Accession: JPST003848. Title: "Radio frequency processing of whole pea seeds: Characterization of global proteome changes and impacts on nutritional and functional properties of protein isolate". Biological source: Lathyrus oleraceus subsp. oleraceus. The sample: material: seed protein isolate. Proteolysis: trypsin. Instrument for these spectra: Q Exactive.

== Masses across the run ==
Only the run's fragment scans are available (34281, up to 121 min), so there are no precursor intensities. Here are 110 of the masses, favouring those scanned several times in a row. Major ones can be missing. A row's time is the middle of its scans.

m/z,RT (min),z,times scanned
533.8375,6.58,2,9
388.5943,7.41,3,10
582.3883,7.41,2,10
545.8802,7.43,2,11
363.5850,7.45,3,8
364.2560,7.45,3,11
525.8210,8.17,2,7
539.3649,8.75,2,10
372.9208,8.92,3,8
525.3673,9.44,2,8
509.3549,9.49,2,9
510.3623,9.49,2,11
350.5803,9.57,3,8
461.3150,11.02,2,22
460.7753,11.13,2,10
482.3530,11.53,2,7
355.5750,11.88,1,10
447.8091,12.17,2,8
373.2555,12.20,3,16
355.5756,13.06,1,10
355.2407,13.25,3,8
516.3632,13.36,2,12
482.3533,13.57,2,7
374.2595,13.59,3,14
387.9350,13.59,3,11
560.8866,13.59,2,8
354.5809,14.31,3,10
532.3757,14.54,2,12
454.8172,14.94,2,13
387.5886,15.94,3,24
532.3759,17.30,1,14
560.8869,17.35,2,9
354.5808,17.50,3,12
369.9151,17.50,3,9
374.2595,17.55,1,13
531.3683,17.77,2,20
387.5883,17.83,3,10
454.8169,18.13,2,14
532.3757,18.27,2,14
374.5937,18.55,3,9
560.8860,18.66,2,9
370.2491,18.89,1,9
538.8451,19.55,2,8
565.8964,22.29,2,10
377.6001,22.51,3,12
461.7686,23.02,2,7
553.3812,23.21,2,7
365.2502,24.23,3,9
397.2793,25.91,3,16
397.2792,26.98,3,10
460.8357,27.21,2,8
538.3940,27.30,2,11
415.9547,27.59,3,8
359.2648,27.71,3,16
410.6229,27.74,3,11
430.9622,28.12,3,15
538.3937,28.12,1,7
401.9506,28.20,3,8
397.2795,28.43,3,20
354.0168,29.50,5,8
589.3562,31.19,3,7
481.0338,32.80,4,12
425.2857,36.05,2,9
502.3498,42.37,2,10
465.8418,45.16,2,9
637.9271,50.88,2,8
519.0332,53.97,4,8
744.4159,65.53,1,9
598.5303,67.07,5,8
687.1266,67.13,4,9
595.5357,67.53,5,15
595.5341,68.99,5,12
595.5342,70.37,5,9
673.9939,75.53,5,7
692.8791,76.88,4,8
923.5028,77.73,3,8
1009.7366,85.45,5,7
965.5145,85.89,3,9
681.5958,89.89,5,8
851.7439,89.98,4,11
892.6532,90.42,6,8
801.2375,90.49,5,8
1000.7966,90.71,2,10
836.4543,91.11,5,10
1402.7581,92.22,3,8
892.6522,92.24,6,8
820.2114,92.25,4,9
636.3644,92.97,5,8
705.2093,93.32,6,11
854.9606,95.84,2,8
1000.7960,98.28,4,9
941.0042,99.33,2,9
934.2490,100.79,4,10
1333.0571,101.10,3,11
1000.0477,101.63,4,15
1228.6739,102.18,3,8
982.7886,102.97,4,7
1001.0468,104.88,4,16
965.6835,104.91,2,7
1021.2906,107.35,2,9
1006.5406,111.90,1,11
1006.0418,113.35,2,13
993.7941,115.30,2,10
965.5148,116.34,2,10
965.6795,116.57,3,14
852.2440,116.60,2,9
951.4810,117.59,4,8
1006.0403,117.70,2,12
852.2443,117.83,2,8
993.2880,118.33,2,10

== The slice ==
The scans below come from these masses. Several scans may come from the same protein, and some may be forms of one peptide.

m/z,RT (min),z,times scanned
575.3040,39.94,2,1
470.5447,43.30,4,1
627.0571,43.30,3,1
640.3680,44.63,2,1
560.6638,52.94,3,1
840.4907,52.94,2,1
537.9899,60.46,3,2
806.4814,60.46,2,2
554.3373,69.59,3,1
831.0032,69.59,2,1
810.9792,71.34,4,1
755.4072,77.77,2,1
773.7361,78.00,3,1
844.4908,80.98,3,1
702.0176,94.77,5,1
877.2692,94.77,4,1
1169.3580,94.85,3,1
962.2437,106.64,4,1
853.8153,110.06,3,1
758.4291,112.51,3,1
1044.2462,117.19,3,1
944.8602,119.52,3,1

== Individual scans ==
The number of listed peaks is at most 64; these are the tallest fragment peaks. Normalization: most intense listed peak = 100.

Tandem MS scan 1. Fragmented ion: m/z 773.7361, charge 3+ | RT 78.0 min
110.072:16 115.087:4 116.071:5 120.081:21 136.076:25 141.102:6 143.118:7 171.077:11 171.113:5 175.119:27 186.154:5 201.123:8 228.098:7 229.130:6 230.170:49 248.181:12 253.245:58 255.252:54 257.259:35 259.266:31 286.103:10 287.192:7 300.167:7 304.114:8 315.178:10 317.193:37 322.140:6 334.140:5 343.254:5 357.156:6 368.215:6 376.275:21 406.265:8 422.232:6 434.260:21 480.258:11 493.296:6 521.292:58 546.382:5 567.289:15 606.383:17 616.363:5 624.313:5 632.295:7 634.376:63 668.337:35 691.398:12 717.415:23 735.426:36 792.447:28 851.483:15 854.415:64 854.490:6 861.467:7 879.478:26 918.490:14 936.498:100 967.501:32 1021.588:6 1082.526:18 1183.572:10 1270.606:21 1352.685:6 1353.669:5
Annotated peaks: y1 175.119, y3 317.193, y4 480.258, y5 567.289, y6 668.337, y7 854.415, y8 967.501, y9 1082.526, y10 1183.572, y11 1270.606, b1 287.192, b2 434.260, b3 521.292, b4 634.376, b5 735.426, b6 792.447, b7 879.478, b8 936.498, b12 1352.685, y2-NH3 229.130, y3-NH3 300.167, b4-H2O 616.363, b5-H2O 717.415, b7-H2O 861.467, b8-H2O 918.490, a2 406.265, a3 493.296, a4 606.383, a7 851.483, int. GI-CO 143.118, int. GI 171.113, int. SL 201.123, int. STD-H2O 286.103, int. STD 304.114, int. SYA 322.140, imm(F) 120.081, imm(Y) 136.076, cleaved tag 230.170
Peptide: (tmt)-GFSLTGSGISTDIWTSYAAR
Reliability: 99%
From: EF-hand domain-containing protein (KIW84_056728, A0A9D4X2A1)

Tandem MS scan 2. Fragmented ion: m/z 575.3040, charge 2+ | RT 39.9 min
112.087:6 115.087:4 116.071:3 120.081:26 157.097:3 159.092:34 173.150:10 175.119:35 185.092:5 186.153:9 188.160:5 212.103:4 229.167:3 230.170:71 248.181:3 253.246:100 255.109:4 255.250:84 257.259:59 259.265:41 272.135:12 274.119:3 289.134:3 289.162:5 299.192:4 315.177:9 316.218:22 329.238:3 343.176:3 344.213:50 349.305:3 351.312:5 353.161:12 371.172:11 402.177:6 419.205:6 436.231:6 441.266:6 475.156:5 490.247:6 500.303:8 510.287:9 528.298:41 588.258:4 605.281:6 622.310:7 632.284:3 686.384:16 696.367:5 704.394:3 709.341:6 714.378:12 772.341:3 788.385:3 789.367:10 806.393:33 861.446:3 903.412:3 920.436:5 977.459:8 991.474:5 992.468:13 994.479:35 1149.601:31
Annotated peaks: y1 175.119, y2 289.162, y3 436.231, y4 622.310, y5 709.341, y6 806.393, b1 344.213, b2 441.266, b3 528.298, b4 714.378, b5 861.446, y2-NH3 272.135, y3-NH3 419.205, y4-NH3 605.281, y6-H2O 788.385, y6-NH3 789.367, b3-H2O 510.287, b4-H2O 696.367, a1 316.218, a3 500.303, a4 686.384, precursor 1149.601, int. PSW-H2O 353.161, int. PSW 371.172, int. PSWFN 632.284, imm(R-NH3) 112.087, imm(F) 120.081, imm(W) 159.092, cleaved tag 230.170
Peptide: (tmt)-NPSWFNR
Reliability: 99%
From: transketolase (KIW84_066448, A0A9D4WI64)

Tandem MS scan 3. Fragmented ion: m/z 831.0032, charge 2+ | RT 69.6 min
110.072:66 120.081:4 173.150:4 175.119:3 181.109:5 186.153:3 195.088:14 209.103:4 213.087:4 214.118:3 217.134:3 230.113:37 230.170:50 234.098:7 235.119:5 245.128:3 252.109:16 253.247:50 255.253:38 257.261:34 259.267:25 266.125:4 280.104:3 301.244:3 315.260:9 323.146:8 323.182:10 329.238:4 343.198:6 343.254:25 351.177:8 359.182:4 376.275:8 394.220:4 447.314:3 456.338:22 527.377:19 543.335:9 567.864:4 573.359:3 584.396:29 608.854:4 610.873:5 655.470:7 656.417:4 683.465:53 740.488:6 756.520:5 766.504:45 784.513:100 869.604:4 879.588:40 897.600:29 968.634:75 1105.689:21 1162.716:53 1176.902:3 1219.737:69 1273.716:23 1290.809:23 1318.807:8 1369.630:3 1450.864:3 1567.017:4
Annotated peaks: y2 230.113, y3 343.198, b1 343.254, b2 456.338, b3 527.377, b4 584.396, b5 683.465, b6 784.513, b7 897.600, b8 968.634, b9 1105.689, b10 1162.716, b11 1219.737, b12 1318.807, y2-NH3 213.087, b6-H2O 766.504, b7-H2O 879.588, a1 315.260, a5 655.470, a6 756.520, a7 869.604, a12 1290.809, int. AH-CO 181.109, int. HG 195.088, int. AH 209.103, int. GGV 214.118, int. HGG 252.109, int. AHG 266.125, int. AHGG 323.146, int. HGGV 351.177, imm(H) 110.072, cleaved tag 230.170
Peptide: (tmt)-LLAGVTIAHGGVLPN
Reliability: 99%
From: a variant or close relative of Histone H2A.1 (P25470)

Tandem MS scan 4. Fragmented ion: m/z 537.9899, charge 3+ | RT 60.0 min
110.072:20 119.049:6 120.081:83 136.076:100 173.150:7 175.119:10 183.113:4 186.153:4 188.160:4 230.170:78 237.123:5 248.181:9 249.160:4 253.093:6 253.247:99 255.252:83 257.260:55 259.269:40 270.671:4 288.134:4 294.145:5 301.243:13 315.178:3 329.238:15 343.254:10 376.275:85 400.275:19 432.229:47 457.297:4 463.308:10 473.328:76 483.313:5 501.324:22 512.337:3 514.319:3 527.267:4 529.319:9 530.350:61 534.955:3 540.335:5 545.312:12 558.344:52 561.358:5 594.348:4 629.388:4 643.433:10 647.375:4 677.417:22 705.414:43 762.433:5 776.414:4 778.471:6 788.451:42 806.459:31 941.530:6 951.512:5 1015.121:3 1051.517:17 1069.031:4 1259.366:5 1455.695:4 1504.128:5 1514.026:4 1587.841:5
Annotated peaks: y1 376.275, y2 473.328, y3 530.350, y4 643.433, b1 329.238, b2 400.275, b3 501.324, b4 558.344, b5 705.414, b6 806.459, y3-H2O 512.337, b3-H2O 483.313, b4-H2O 540.335, b6-H2O 788.451, b7-H2O 951.512, a1 301.243, a5 677.417, imm(F) 120.081, imm(Y) 136.076, cleaved tag 230.170
Peptide: (tmt)-VATGFTYLGPK(tmt)
Reliability: 99%
From: ATP phosphoribosyltransferase (KIW84_015875, A0A9D5H1A3)

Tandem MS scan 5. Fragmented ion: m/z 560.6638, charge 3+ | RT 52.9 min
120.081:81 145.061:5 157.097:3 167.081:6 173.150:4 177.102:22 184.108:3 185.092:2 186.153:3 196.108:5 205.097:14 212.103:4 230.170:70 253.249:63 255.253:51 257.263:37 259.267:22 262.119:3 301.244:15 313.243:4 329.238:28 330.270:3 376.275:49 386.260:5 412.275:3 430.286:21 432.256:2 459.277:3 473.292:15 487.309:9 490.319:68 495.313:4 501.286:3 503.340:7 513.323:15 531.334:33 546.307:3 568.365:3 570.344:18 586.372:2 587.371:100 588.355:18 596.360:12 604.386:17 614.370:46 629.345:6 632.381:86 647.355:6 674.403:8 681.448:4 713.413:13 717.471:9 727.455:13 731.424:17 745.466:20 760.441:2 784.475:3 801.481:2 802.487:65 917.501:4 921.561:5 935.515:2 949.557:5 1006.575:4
Annotated peaks: y1 376.275, y2 490.319, y3 587.371, y4 674.403, y5 731.424, y7 935.515, b1 329.238, b2 430.286, b3 531.334, b4 632.381, b5 745.466, b6 802.487, b7 949.557, b8 1006.575, y2-NH3 473.292, y3-NH3 570.344, y5-H2O 713.413, y7-H2O 917.501, b2-H2O 412.275, b3-H2O 513.323, b4-H2O 614.370, b5-H2O 727.455, b6-H2O 784.475, a1 301.244, a3 503.340, a4 604.386, a5 717.471, a7 921.561, int. GS 145.061, int. SP-CO 157.097, int. SP-H2O 167.081, int. GF-CO 177.102, int. PN-CO 184.108, int. SP 185.092, int. GF 205.097, int. PN 212.103, int. GFG 262.119, imm(F) 120.081, cleaved tag 230.170
Peptide: (tmt)-VTTTIGFGSPNK(tmt)
Reliability: 99%
From: transketolase (KIW84_066448, A0A9D4WI64)

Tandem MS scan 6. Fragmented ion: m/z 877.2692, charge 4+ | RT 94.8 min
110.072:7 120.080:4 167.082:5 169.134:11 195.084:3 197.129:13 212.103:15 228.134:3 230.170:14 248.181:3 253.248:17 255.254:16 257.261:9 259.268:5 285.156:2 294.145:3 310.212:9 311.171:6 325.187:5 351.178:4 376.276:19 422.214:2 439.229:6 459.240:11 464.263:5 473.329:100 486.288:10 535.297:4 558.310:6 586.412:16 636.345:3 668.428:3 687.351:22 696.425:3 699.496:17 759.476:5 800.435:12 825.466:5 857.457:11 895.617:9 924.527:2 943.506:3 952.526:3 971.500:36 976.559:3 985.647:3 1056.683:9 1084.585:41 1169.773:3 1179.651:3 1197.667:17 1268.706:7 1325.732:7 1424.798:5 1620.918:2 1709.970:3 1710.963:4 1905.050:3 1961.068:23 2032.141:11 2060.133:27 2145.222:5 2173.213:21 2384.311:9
Annotated peaks: y1 376.276, y2 473.329, y3 586.412, y4 699.496, y6 895.617, b2 459.240, b3 558.310, b4 687.351, b5 800.435, b6 857.457, b7 971.500, b8 1084.585, b9 1197.667, b10 1268.706, b11 1325.732, b12 1424.798, b15 1709.970, b17++ 952.526, b18 1961.068, b19 2060.133, b20 2173.213, b22 2384.311, b9-H2O 1179.651, b14-H2O 1620.918, a7 943.506, a19 2032.141, a20 2145.222, int. PV-CO 169.134, int. PV 197.129, int. PN 212.103, int. NL 228.134, int. LGN 285.156, int. VLP 310.212, int. NPV 311.171, int. LPN 325.187, int. HGGV 351.178, int. PNIN 439.229, imm(H) 110.072, cleaved tag 230.170, b15 13C 1710.963
Peptide: (tmt)-NDVELGNLLAGVTIAHGGVLPNINPVLLPK(tmt)
Reliability: 99%
From: a variant or close relative of Histone H2A.1 (P25470)

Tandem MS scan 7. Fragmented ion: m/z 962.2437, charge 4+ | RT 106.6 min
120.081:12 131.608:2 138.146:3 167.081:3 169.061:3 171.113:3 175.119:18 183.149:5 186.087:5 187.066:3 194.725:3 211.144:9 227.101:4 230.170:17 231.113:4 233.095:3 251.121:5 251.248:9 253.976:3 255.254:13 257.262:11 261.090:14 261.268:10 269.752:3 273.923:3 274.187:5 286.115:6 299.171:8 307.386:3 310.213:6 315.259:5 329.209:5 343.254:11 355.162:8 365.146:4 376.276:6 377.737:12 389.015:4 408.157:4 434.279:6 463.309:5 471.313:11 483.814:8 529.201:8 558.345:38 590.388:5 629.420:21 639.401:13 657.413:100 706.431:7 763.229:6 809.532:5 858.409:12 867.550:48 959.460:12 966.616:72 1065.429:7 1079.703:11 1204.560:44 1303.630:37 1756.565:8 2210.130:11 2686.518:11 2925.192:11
Annotated peaks: y1 175.119, y2 274.187, y7 858.409, y8 959.460, y11 1204.560, y12 1303.630, b1 343.254, b2 471.313, b3 558.345, b4 657.413, b6 867.550, b7 966.616, b8 1079.703, b4-H2O 639.401, a1 315.259, a4 629.420, int. IG 171.113, int. PL-CO 183.149, int. GQ 186.087, int. PL 211.144, int. ME-CO 233.095, int. ME 261.090, int. NNG 286.115, int. IGQ 299.171, int. VPL 310.213, int. SNY 365.146, int. FME 408.157, imm(F) 120.081, cleaved tag 230.170
Peptide: (tmt)-IQSVPLVIGQFMEMVDQNNGIVGSTTGSNYYVR
Reliability: 90%
From: 26S proteasome regulatory subunit 6B homolog (KIW84_054213, A0A9D4WV34)

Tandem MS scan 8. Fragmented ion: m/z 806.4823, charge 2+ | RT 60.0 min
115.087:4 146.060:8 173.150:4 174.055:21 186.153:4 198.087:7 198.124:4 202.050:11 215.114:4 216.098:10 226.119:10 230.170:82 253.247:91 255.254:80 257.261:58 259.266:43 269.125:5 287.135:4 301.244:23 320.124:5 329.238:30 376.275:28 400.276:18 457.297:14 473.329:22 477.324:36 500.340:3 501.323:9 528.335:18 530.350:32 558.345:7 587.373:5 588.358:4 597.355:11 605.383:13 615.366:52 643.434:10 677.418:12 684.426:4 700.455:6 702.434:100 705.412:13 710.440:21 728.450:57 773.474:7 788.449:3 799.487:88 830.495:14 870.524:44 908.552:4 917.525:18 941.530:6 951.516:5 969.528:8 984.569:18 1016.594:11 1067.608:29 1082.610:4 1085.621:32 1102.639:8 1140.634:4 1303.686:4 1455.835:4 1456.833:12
Same neutral mass as scan 4, in a different charge state and at about the same time. The peaks in common include scan 4's b2, b3, b4, b5, y1, y2, y3 and y4.
Annotated peaks: y1 376.275, y2 473.329, y3 530.350, y4 643.434, b1 329.238, b2 400.276, b3 501.323, b4 558.345, b5 705.412, b7 969.528, b8 1082.610, b6-H2O 788.449, b7-H2O 951.516, a1 301.244, a5 677.418, a7 941.530, cleaved tag 230.170
Peptide: (tmt)-VATGFTYLGPK(tmt)
Reliability: 99%
From: ATP phosphoribosyltransferase (KIW84_015875, A0A9D5H1A3)

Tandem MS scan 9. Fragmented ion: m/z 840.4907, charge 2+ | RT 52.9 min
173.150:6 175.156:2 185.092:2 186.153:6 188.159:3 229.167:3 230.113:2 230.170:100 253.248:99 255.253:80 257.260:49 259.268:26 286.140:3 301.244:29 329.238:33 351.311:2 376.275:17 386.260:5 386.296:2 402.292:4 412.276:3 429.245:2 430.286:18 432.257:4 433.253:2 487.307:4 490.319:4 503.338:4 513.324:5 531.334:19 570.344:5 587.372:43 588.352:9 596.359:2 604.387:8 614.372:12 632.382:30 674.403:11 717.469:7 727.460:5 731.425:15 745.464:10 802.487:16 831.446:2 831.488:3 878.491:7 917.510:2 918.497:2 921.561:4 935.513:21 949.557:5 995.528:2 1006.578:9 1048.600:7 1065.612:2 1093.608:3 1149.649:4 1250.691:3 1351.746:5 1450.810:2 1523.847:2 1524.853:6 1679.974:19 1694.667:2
The same neutral mass as scan 5, in a different charge state and at about the same time. The peaks in common include scan 5's b7, b8, y1, y2, y3, y4, y5 and y7.
Annotated peaks: y1 376.275, y2 490.319, y3 587.372, y4 674.403, y5 731.425, y6 878.491, y7 935.513, y8 1048.600, y9 1149.649, y10 1250.691, y11 1351.746, b1 329.238, b2 430.286, b3 531.334, b4 632.382, b5 745.464, b6 802.487, b7 949.557, b8 1006.578, b9 1093.608, y3-NH3 570.344, y7-H2O 917.510, y7-NH3 918.497, b2-H2O 412.276, b3-H2O 513.324, b4-H2O 614.372, b5-H2O 727.460, a1 301.244, a2 402.292, a3 503.338, a4 604.387, a5 717.469, a7 921.561, a9 1065.612, precursor-H2O++ 831.488, precursor 1679.974, int. SP 185.092, cleaved tag 230.170
Peptide: (tmt)-VTTTIGFGSPNK(tmt)
Reliability: 99%
From: transketolase (KIW84_066448, A0A9D4WI64)

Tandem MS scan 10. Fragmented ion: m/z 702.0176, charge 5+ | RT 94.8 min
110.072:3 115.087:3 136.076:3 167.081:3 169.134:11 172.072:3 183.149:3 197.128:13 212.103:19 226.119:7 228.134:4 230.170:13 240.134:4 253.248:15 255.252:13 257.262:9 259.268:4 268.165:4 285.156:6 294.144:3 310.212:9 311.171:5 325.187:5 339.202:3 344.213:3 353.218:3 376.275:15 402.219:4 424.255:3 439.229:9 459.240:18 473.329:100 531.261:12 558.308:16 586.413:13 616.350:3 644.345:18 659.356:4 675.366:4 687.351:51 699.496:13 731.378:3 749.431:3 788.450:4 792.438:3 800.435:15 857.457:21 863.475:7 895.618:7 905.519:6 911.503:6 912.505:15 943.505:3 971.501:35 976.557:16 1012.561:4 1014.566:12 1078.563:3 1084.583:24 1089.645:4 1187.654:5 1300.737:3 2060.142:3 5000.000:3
Same neutral mass as scan 6, in a different charge state and at about the same time. The peaks in common include scan 6's b7, b8, b19, y1, y2, y3, y4 and y6.
Annotated peaks: y1 376.275, y2 473.329, y3 586.413, y4 699.496, y6 895.618, b1 344.213, b2 459.240, b3 558.308, b4 687.351, b5 800.435, b6 857.457, b7 971.501, b8 1084.583, b19 2060.142, a4 659.356, a7 943.505, int. PV-CO 169.134, int. GN 172.072, int. PV 197.128, int. PN 212.103, int. NL 228.134, int. LGN 285.156, int. VLP 310.212, int. NPV 311.171, int. LPN 325.187, int. VLPN 424.255, int. PNIN 439.229, imm(H) 110.072, cleaved tag 230.170
Peptide: (tmt)-NDVELGNLLAGVTIAHGGVLPNINPVLLPK(tmt)
Reliability: 90%
From: a variant or close relative of Histone H2A.1 (P25470)

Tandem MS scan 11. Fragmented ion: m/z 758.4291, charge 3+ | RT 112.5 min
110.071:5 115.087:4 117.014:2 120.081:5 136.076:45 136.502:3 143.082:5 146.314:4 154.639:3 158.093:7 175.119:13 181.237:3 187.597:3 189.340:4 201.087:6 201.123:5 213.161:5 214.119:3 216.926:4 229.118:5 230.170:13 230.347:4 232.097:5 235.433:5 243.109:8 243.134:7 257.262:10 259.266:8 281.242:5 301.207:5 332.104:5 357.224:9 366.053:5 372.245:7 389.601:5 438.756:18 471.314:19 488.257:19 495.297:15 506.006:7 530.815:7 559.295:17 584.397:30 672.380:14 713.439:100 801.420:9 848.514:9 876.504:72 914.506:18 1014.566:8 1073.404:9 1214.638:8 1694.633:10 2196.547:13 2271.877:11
Annotated peaks: y1 175.119, y5 488.257, y6 559.295, y7 672.380, y8 801.420, y9 914.506, b1 301.207, b2 372.245, b3 471.314, b4 584.397, b5 713.439, b6 876.504, y1-NH3 158.093, a6 848.514, int. AA-CO 115.087, int. AA 143.082, int. AE 201.087, int. EV-CO 201.123, int. VL 213.161, int. EV 229.118, int. AGN 243.109, int. LE 243.134, imm(Y) 136.076, cleaved tag 230.170
Peptide: (tmt)-AAVLEYLAAEVLELAGNAAR
Reliability: 99%
From: Histone H2A.1 (P25470)

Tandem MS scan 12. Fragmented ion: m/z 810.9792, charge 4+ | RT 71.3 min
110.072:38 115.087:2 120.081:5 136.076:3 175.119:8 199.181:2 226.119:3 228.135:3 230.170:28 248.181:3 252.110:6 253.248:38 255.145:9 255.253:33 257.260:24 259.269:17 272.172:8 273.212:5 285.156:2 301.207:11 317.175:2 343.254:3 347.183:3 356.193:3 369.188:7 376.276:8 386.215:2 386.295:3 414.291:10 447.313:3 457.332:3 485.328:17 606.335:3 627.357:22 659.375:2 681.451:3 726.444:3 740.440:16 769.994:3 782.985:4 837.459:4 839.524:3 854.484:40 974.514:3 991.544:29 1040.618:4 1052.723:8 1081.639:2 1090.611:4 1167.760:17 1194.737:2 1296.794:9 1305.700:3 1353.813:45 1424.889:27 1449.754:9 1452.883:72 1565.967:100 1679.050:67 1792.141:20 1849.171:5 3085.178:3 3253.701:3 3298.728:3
Annotated peaks: y1 175.119, y2 272.172, y3 386.215, y6 627.357, y7 740.440, y8 854.484, y9 991.544, y10 1090.611, y13 1305.700, y15 1449.754, b1 301.207, b2 414.291, b3 485.328, b6 1052.723, b7 1167.760, b8 1296.794, b9 1353.813, b10 1452.883, b11 1565.967, b12 1679.050, b13 1792.141, b14 1849.171, b17++ 1040.618, y2-NH3 255.145, y3-NH3 369.188, y8-NH3 837.459, y9-NH3 974.514, a1 273.212, a2 386.295, a3 457.332, a10 1424.889, int. NL 228.135, int. HN 252.110, int. NLG 285.156, int. NLGA 356.193, imm(H) 110.072, cleaved tag 230.170
Peptide: (tmt)-ALAPLK(tmt)DEGVLIIGSGSAVHNLGAINPR
Reliability: 99%
From: Extradiol ring-cleavage dioxygenase class III enzyme subunit B domain-containing protein (KIW84_013230, A0A9D5GXQ2)

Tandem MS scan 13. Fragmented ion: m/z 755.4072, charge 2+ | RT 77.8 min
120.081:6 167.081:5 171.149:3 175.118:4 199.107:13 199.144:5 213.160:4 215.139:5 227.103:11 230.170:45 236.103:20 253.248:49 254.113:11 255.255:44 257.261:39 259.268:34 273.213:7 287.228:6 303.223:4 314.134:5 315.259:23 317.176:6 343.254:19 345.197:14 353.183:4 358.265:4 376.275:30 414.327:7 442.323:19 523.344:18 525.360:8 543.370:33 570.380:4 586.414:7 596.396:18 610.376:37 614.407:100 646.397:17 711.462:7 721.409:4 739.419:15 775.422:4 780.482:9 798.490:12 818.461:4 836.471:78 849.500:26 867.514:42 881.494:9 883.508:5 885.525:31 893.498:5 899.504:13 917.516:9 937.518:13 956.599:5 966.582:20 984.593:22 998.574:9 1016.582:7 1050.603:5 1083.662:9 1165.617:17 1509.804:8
Annotated peaks: y1 175.118, y9 1165.617, b1 345.197, b5 775.422, precursor 1509.804, imm(F) 120.081, cleaved tag 230.170
Peptide: (tmt)-DPVFSFWLNR
Reliability: 90%
From: Bifunctional AP-4-A phosphorylase/ADP sulfurylase (KIW84_014867, A0A9D5BP74)

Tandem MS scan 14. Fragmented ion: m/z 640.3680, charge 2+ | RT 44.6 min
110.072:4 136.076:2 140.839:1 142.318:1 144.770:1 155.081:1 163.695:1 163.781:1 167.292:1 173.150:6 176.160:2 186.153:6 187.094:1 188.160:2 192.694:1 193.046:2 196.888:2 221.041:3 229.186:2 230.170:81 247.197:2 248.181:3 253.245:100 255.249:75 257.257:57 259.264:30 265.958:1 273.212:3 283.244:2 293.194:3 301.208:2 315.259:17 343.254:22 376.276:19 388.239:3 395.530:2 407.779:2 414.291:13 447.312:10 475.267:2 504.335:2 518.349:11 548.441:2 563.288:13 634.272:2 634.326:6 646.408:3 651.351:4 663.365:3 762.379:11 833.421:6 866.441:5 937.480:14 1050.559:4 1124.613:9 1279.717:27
Annotated peaks: y1 376.276, y2 447.312, y3 518.349, y4 646.408, y6 866.441, y7 937.480, b1 343.254, b2 414.291, b3 563.288, b4 634.326, b5 762.379, b6 833.421, a1 315.259, cleaved tag 230.170
Peptide: [+229.1629]-IAC[+45.9877]AQAAK[+229.1629]
Reliability: 90%
From: phenylalanine--tRNA ligase (KIW84_074277, A0A9D4VRW7)

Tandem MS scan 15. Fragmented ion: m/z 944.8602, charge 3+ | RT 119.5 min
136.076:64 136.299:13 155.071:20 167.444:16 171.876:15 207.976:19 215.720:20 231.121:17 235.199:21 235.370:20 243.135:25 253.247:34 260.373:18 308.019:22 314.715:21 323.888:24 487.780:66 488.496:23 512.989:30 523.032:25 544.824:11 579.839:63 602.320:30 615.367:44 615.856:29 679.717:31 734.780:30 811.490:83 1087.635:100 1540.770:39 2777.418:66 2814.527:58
Annotated peaks: b5 615.367, b7 811.490, b9 1087.635, imm(Y) 136.076
Peptide: (tmt)-VGTGAPVYLAAVLEYLAAEVLELAGN
Reliability: 60%
From: Histone H2A.1 (P25470), if the peptide is right

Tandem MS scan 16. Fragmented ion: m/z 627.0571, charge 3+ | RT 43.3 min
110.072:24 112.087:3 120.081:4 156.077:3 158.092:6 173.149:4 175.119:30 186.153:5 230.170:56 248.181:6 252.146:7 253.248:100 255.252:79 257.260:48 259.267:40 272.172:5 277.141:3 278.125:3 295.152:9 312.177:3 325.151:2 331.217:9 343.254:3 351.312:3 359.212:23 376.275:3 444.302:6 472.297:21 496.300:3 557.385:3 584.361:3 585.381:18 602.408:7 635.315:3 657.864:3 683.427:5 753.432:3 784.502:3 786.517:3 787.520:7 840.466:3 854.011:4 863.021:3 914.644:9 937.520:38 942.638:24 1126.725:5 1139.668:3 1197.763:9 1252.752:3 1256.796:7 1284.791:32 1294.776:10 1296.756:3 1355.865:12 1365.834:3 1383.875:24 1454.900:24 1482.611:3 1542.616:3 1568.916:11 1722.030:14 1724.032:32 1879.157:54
Annotated peaks: y1 175.119, y2 312.177, y4 496.300, y7 753.432, y8 840.466, y9 937.520, y10 1294.776, b1 359.212, b2 472.297, b3 585.381, b4 942.638, b6 1126.725, b7 1197.763, b8 1284.791, b9 1383.875, b10 1454.900, b11++ 784.502, y1-NH3 158.092, y2-NH3 295.152, b9-H2O++ 683.427, a1 331.217, a2 444.302, a3 557.385, a4 914.644, a8 1256.796, a9 1355.865, precursor 1879.157, imm(H) 110.072, imm(R-NH3) 112.087, cleaved tag 230.170
Peptide: (tmt)-ELLK(tmt)PSASVALHR
Reliability: 99%
From: 26S proteasome regulatory subunit 6B homolog (KIW84_054213, A0A9D4WV34)

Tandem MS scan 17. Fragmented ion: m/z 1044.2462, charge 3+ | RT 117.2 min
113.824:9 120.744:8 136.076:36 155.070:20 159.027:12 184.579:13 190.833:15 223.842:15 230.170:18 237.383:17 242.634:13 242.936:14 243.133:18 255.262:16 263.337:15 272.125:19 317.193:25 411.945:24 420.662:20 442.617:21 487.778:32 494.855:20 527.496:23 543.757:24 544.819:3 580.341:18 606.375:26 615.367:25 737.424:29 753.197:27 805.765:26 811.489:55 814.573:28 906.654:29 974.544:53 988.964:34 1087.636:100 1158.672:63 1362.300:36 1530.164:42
Annotated peaks: y3 317.193, b5 615.367, b7 811.489, b8 974.544, b9 1087.636, b10 1158.672, int. AAE 272.125, imm(Y) 136.076, cleaved tag 230.170
Peptide: (tmt)-VGTGAPVYLAAVLEYLAAEVLELAGNAAR
Reliability: 60%
From: Histone H2A.1 (P25470), if the peptide is right

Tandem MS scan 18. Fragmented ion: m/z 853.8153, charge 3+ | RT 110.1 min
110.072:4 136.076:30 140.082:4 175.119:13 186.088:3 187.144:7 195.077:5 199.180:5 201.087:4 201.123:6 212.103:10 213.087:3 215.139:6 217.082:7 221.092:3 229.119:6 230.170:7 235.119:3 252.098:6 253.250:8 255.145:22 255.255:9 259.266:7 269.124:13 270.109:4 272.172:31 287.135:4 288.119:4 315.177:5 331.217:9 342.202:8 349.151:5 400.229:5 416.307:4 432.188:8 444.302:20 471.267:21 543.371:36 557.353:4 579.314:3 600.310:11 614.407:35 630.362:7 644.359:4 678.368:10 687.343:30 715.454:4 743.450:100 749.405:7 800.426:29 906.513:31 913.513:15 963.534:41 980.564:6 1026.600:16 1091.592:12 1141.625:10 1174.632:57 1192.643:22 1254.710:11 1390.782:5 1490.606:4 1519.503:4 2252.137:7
Annotated peaks: y1 175.119, y2 272.172, y3 400.229, y4 471.267, y5 600.310, y6 687.343, y7 800.426, y8 913.513, y9 1026.600, y10 1141.625, y11 1254.710, b1 331.217, b2 444.302, b3 543.371, b4 614.407, b5 743.450, b6 906.513, b7 963.534, b8 1091.592, b9 1192.643, y2-NH3 255.145, b9-H2O 1174.632, a2 416.307, a5 715.454, int. GQ 186.088, int. TI-CO 187.144, int. AE 201.087, int. LS 201.123, int. TI 215.139, int. SE 217.082, int. YG 221.092, int. LD 229.119, int. GQT-H2O 269.124, int. SEA-H2O 270.109, int. GQT 287.135, int. SEA 288.119, int. ILD 342.202, int. YGQ 349.151, imm(Y) 136.076, cleaved tag 230.170
Peptide: (tmt)-TIVAEYGQTILDLLLSEAQPR
Reliability: 99%
From: a variant or close relative of Bifunctional AP-4-A phosphorylase/ADP sulfurylase (KIW84_014867, A0A9D5BP74)

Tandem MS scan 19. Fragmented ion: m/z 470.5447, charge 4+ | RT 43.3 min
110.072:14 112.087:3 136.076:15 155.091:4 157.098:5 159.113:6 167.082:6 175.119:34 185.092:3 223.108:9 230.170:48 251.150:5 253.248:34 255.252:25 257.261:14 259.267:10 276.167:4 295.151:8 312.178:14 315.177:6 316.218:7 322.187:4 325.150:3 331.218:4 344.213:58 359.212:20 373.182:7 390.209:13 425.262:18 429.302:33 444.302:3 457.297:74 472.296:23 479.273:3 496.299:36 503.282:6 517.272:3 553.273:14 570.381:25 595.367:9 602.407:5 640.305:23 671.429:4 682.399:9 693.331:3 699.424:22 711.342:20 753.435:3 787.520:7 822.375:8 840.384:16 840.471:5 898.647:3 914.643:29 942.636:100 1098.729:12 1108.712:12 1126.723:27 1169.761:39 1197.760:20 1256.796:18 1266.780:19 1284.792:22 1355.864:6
Same neutral mass as scan 16, in a different charge state and at about the same time. The peaks in common include scan 16's b6, b7, b8, y1, y2, y4, y7 and y8.
Annotated peaks: y1 175.119, y2 312.178, y3 425.262, y4 496.299, y5 595.367, y6 682.399, y7 753.435, y8 840.471, b1 359.212, b2 472.296, b4 942.636, b6 1126.723, b7 1197.760, b8 1284.792, y2-NH3 295.151, y4-NH3 479.273, b6-H2O 1108.712, b8-H2O 1266.780, a1 331.218, a2 444.302, a4 914.643, a6 1098.729, a7 1169.761, a8 1256.796, int. ALH 322.187, imm(H) 110.072, imm(R-NH3) 112.087, cleaved tag 230.170
Peptide: (tmt)-ELLK(tmt)PSASVALHR
Reliability: 99%
From: 26S proteasome regulatory subunit 6B homolog (KIW84_054213, A0A9D4WV34)
Looks chimeric with: (tmt)-NILEASYNTR/3 at m/z 470.59, with y2 276.167, y3 390.209, b2 457.297, y4 553.273, b3 570.381, y5 640.305, b4 699.424, y6 711.342, y7 840.384

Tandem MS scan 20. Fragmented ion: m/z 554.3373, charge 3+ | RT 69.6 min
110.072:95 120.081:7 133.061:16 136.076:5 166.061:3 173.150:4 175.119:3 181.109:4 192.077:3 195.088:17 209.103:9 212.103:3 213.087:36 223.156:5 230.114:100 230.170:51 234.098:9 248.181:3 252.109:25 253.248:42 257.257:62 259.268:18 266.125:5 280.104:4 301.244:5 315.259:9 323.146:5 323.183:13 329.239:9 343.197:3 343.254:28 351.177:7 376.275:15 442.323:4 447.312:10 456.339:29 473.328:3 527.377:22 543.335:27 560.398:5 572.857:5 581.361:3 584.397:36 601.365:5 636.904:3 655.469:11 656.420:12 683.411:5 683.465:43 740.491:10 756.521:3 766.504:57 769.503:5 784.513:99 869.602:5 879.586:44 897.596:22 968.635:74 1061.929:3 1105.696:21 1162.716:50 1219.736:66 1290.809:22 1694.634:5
The same neutral mass as scan 3, at another charge and at about the same time. Shared peaks include scan 3's b6, b7, b8, b9, b10, b11, y2 and y3.
Annotated peaks: y1 133.061, y2 230.114, y3 343.197, b1 343.254, b2 456.339, b3 527.377, b4 584.397, b5 683.465, b6 784.513, b7 897.596, b8 968.635, b9 1105.696, b10 1162.716, b11 1219.736, y2-H2O 212.103, y2-NH3 213.087, b6-H2O 766.504, b7-H2O 879.586, b10-H2O++ 572.857, b11-H2O++ 601.365, a1 315.259, a5 655.469, a6 756.521, a7 869.602, int. AH-CO 181.109, int. HG 195.088, int. AH 209.103, int. HGG 252.109, int. AHG 266.125, int. AHGG 323.146, int. HGGV 351.177, imm(H) 110.072, cleaved tag 230.170
Peptide: (tmt)-LLAGVTIAHGGVLPN
Reliability: 99%
From: a variant or close relative of Histone H2A.1 (P25470)

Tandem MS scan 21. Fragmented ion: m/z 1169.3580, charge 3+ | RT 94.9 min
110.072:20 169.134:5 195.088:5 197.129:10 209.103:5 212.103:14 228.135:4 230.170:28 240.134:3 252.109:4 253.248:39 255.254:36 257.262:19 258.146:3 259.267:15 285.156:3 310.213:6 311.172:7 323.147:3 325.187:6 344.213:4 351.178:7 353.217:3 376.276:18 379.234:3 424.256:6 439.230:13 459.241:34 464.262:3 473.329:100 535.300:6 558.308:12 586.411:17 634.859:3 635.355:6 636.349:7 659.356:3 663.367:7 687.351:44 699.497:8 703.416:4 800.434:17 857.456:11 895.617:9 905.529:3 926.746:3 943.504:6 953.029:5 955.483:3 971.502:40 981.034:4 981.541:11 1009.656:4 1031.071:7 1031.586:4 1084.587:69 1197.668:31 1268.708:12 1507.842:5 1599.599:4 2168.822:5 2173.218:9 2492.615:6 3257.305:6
The same neutral mass as scan 10, at another charge and at about the same time. The peaks in common include that scan's b6, b7, b8, y1, y2, y3, y4 and y6.
Annotated peaks: y1 376.276, y2 473.329, y3 586.411, y4 699.497, y6 895.617, y7 1009.656, b1 344.213, b2 459.241, b3 558.308, b4 687.351, b5 800.434, b6 857.456, b7 971.502, b8 1084.587, b9 1197.668, b10 1268.708, b18++ 981.034, b20 2173.218, b13-H2O 1507.842, a4 659.356, a7 943.504, int. PV-CO 169.134, int. HG 195.088, int. PV 197.129, int. AH 209.103, int. PN 212.103, int. NL 228.135, int. GVT-H2O 240.134, int. HGG 252.109, int. GVT 258.146, int. LGN 285.156, int. VLP 310.213, int. NPV 311.172, int. AHGG 323.147, int. LPN 325.187, int. HGGV 351.178, int. VLPN 424.256, int. PNIN 439.230, int. PNINPV 635.355, imm(H) 110.072, cleaved tag 230.170
Peptide: (tmt)-NDVELGNLLAGVTIAHGGVLPNINPVLLPK(tmt)
Reliability: 99%
From: a variant or close relative of Histone H2A.1 (P25470)

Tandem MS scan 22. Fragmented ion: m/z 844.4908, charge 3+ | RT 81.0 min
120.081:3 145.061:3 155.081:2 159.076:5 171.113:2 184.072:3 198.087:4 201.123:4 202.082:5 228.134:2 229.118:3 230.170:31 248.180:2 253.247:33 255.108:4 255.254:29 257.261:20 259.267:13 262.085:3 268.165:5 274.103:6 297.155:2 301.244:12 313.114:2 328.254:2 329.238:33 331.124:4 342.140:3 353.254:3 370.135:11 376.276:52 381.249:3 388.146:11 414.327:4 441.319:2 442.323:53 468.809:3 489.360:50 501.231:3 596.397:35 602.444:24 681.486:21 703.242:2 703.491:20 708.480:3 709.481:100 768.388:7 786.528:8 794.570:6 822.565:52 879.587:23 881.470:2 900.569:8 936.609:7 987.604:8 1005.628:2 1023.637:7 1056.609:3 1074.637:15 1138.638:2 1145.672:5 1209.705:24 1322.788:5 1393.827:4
Annotated peaks: y1 376.276, y2 489.360, y3 602.444, y4 703.491, y8 1138.638, b1 329.238, b2 442.323, b4 596.397, b5 709.481, b6 822.565, b7 879.587, b8 936.609, b9 1023.637, b11 1209.705, b12 1322.788, b13 1393.827, y5-CH4SO 786.528, y6-CH4SO 900.569, y7-CH4SO 987.604, y8-CH4SO 1074.637, y9-CH4SO 1145.672, b9-H2O 1005.628, a1 301.244, a2 414.327, a5 681.486, a6 794.570, int. GS 145.061, int. PG 155.081, int. SA 159.076, int. GL 171.113, int. SN-H2O 184.072, int. DL-CO 201.123, int. SN 202.082, int. IGG 228.134, int. DL 229.118, int. NM(ox) 262.085, int. LPG 268.165, int. SAD 274.103, int. GSAD 331.124, int. LPGL 381.249, cleaved tag 230.170
Peptide: (tmt)-VLPGLIGGSADLASSNM(ox)TLLK(tmt)
Reliability: 65%
Runners-up: (tmt)-VLPGLLGGSADLASSNM(ox)TLLK(tmt), 35%
From: transketolase (KIW84_066448, A0A9D4WI64)

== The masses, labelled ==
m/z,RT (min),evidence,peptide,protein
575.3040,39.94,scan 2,(tmt)-NPSWFNR,transketolase (A0A9D4WI64)
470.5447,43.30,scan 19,(tmt)-ELLK(tmt)PSASVALHR,26S proteasome regulatory subunit 6B homolog (A0A9D4WV34)
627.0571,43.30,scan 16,(tmt)-ELLK(tmt)PSASVALHR,26S proteasome regulatory subunit 6B homolog (A0A9D4WV34)
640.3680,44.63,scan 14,[+229.1629]-IAC[+45.9877]AQAAK[+229.1629],phenylalanine--tRNA ligase (A0A9D4VRW7)
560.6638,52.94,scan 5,(tmt)-VTTTIGFGSPNK(tmt),transketolase (A0A9D4WI64)
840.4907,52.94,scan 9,(tmt)-VTTTIGFGSPNK(tmt),transketolase (A0A9D4WI64)
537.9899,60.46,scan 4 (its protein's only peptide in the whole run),(tmt)-VATGFTYLGPK(tmt),ATP phosphoribosyltransferase (A0A9D5H1A3) (rests on one peptide)
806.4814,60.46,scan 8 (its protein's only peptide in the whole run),(tmt)-VATGFTYLGPK(tmt),ATP phosphoribosyltransferase (A0A9D5H1A3) (rests on one peptide)
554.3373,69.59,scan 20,(tmt)-LLAGVTIAHGGVLPN,a variant or close relative of Histone H2A.1 (P25470)
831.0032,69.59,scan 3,(tmt)-LLAGVTIAHGGVLPN,a variant or close relative of Histone H2A.1 (P25470)
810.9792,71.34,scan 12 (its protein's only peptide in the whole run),(tmt)-ALAPLK(tmt)DEGVLIIGSGSAVHNLGAINPR,Extradiol ring-cleavage dioxygenase class III enzyme subunit B domain-containing protein (A0A9D5GXQ2) (rests on one peptide)
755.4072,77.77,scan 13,(tmt)-DPVFSFWLNR,Bifunctional AP-4-A phosphorylase/ADP sulfurylase (A0A9D5BP74)
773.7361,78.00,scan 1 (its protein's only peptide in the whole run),(tmt)-GFSLTGSGISTDIWTSYAAR,EF-hand domain-containing protein (A0A9D4X2A1) (rests on one peptide)
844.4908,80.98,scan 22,(tmt)-VLPGLIGGSADLASSNM(ox)TLLK(tmt) (I or L uncertain),transketolase (A0A9D4WI64)
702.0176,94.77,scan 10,(tmt)-NDVELGNLLAGVTIAHGGVLPNINPVLLPK(tmt),a variant or close relative of Histone H2A.1 (P25470)
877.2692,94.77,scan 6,(tmt)-NDVELGNLLAGVTIAHGGVLPNINPVLLPK(tmt),a variant or close relative of Histone H2A.1 (P25470)
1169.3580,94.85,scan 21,(tmt)-NDVELGNLLAGVTIAHGGVLPNINPVLLPK(tmt),a variant or close relative of Histone H2A.1 (P25470)
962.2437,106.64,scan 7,(tmt)-IQSVPLVIGQFMEMVDQNNGIVGSTTGSNYYVR,26S proteasome regulatory subunit 6B homolog (A0A9D4WV34)
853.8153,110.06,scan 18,(tmt)-TIVAEYGQTILDLLLSEAQPR,a variant or close relative of Bifunctional AP-4-A phosphorylase/ADP sulfurylase (A0A9D5BP74)
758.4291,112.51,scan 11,(tmt)-AAVLEYLAAEVLELAGNAAR,Histone H2A.1 (P25470)
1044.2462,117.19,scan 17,(tmt)-VGTGAPVYLAAVLEYLAAEVLELAGNAAR (uncertain),"Histone H2A.1 (P25470), if the peptide is right"
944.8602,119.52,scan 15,(tmt)-VGTGAPVYLAAVLEYLAAEVLELAGN (uncertain),"Histone H2A.1 (P25470), if the peptide is right"

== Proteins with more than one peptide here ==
- Scans 2, 5, 9 and 22: 3 peptides of transketolase (KIW84_066448, A0A9D4WI64). These scans cover residues 123-129, 317-328 and 442-462 of its 739 residues.
- Scans 3, 6, 10, 11, 20 and 21: 3 peptides of Histone H2A.1 (P25470) or of its close relatives. Scans 15 and 17 may belong here too.
- Scans 7, 16 and 19: 2 peptides of 26S proteasome regulatory subunit 6B homolog (KIW84_054213, A0A9D4WV34). These scans cover residues 82-114 and 122-134 of its 418 residues.
- Scans 13 and 18: 2 peptides of Bifunctional AP-4-A phosphorylase/ADP sulfurylase (KIW84_014867, A0A9D5BP74) or of its close relatives.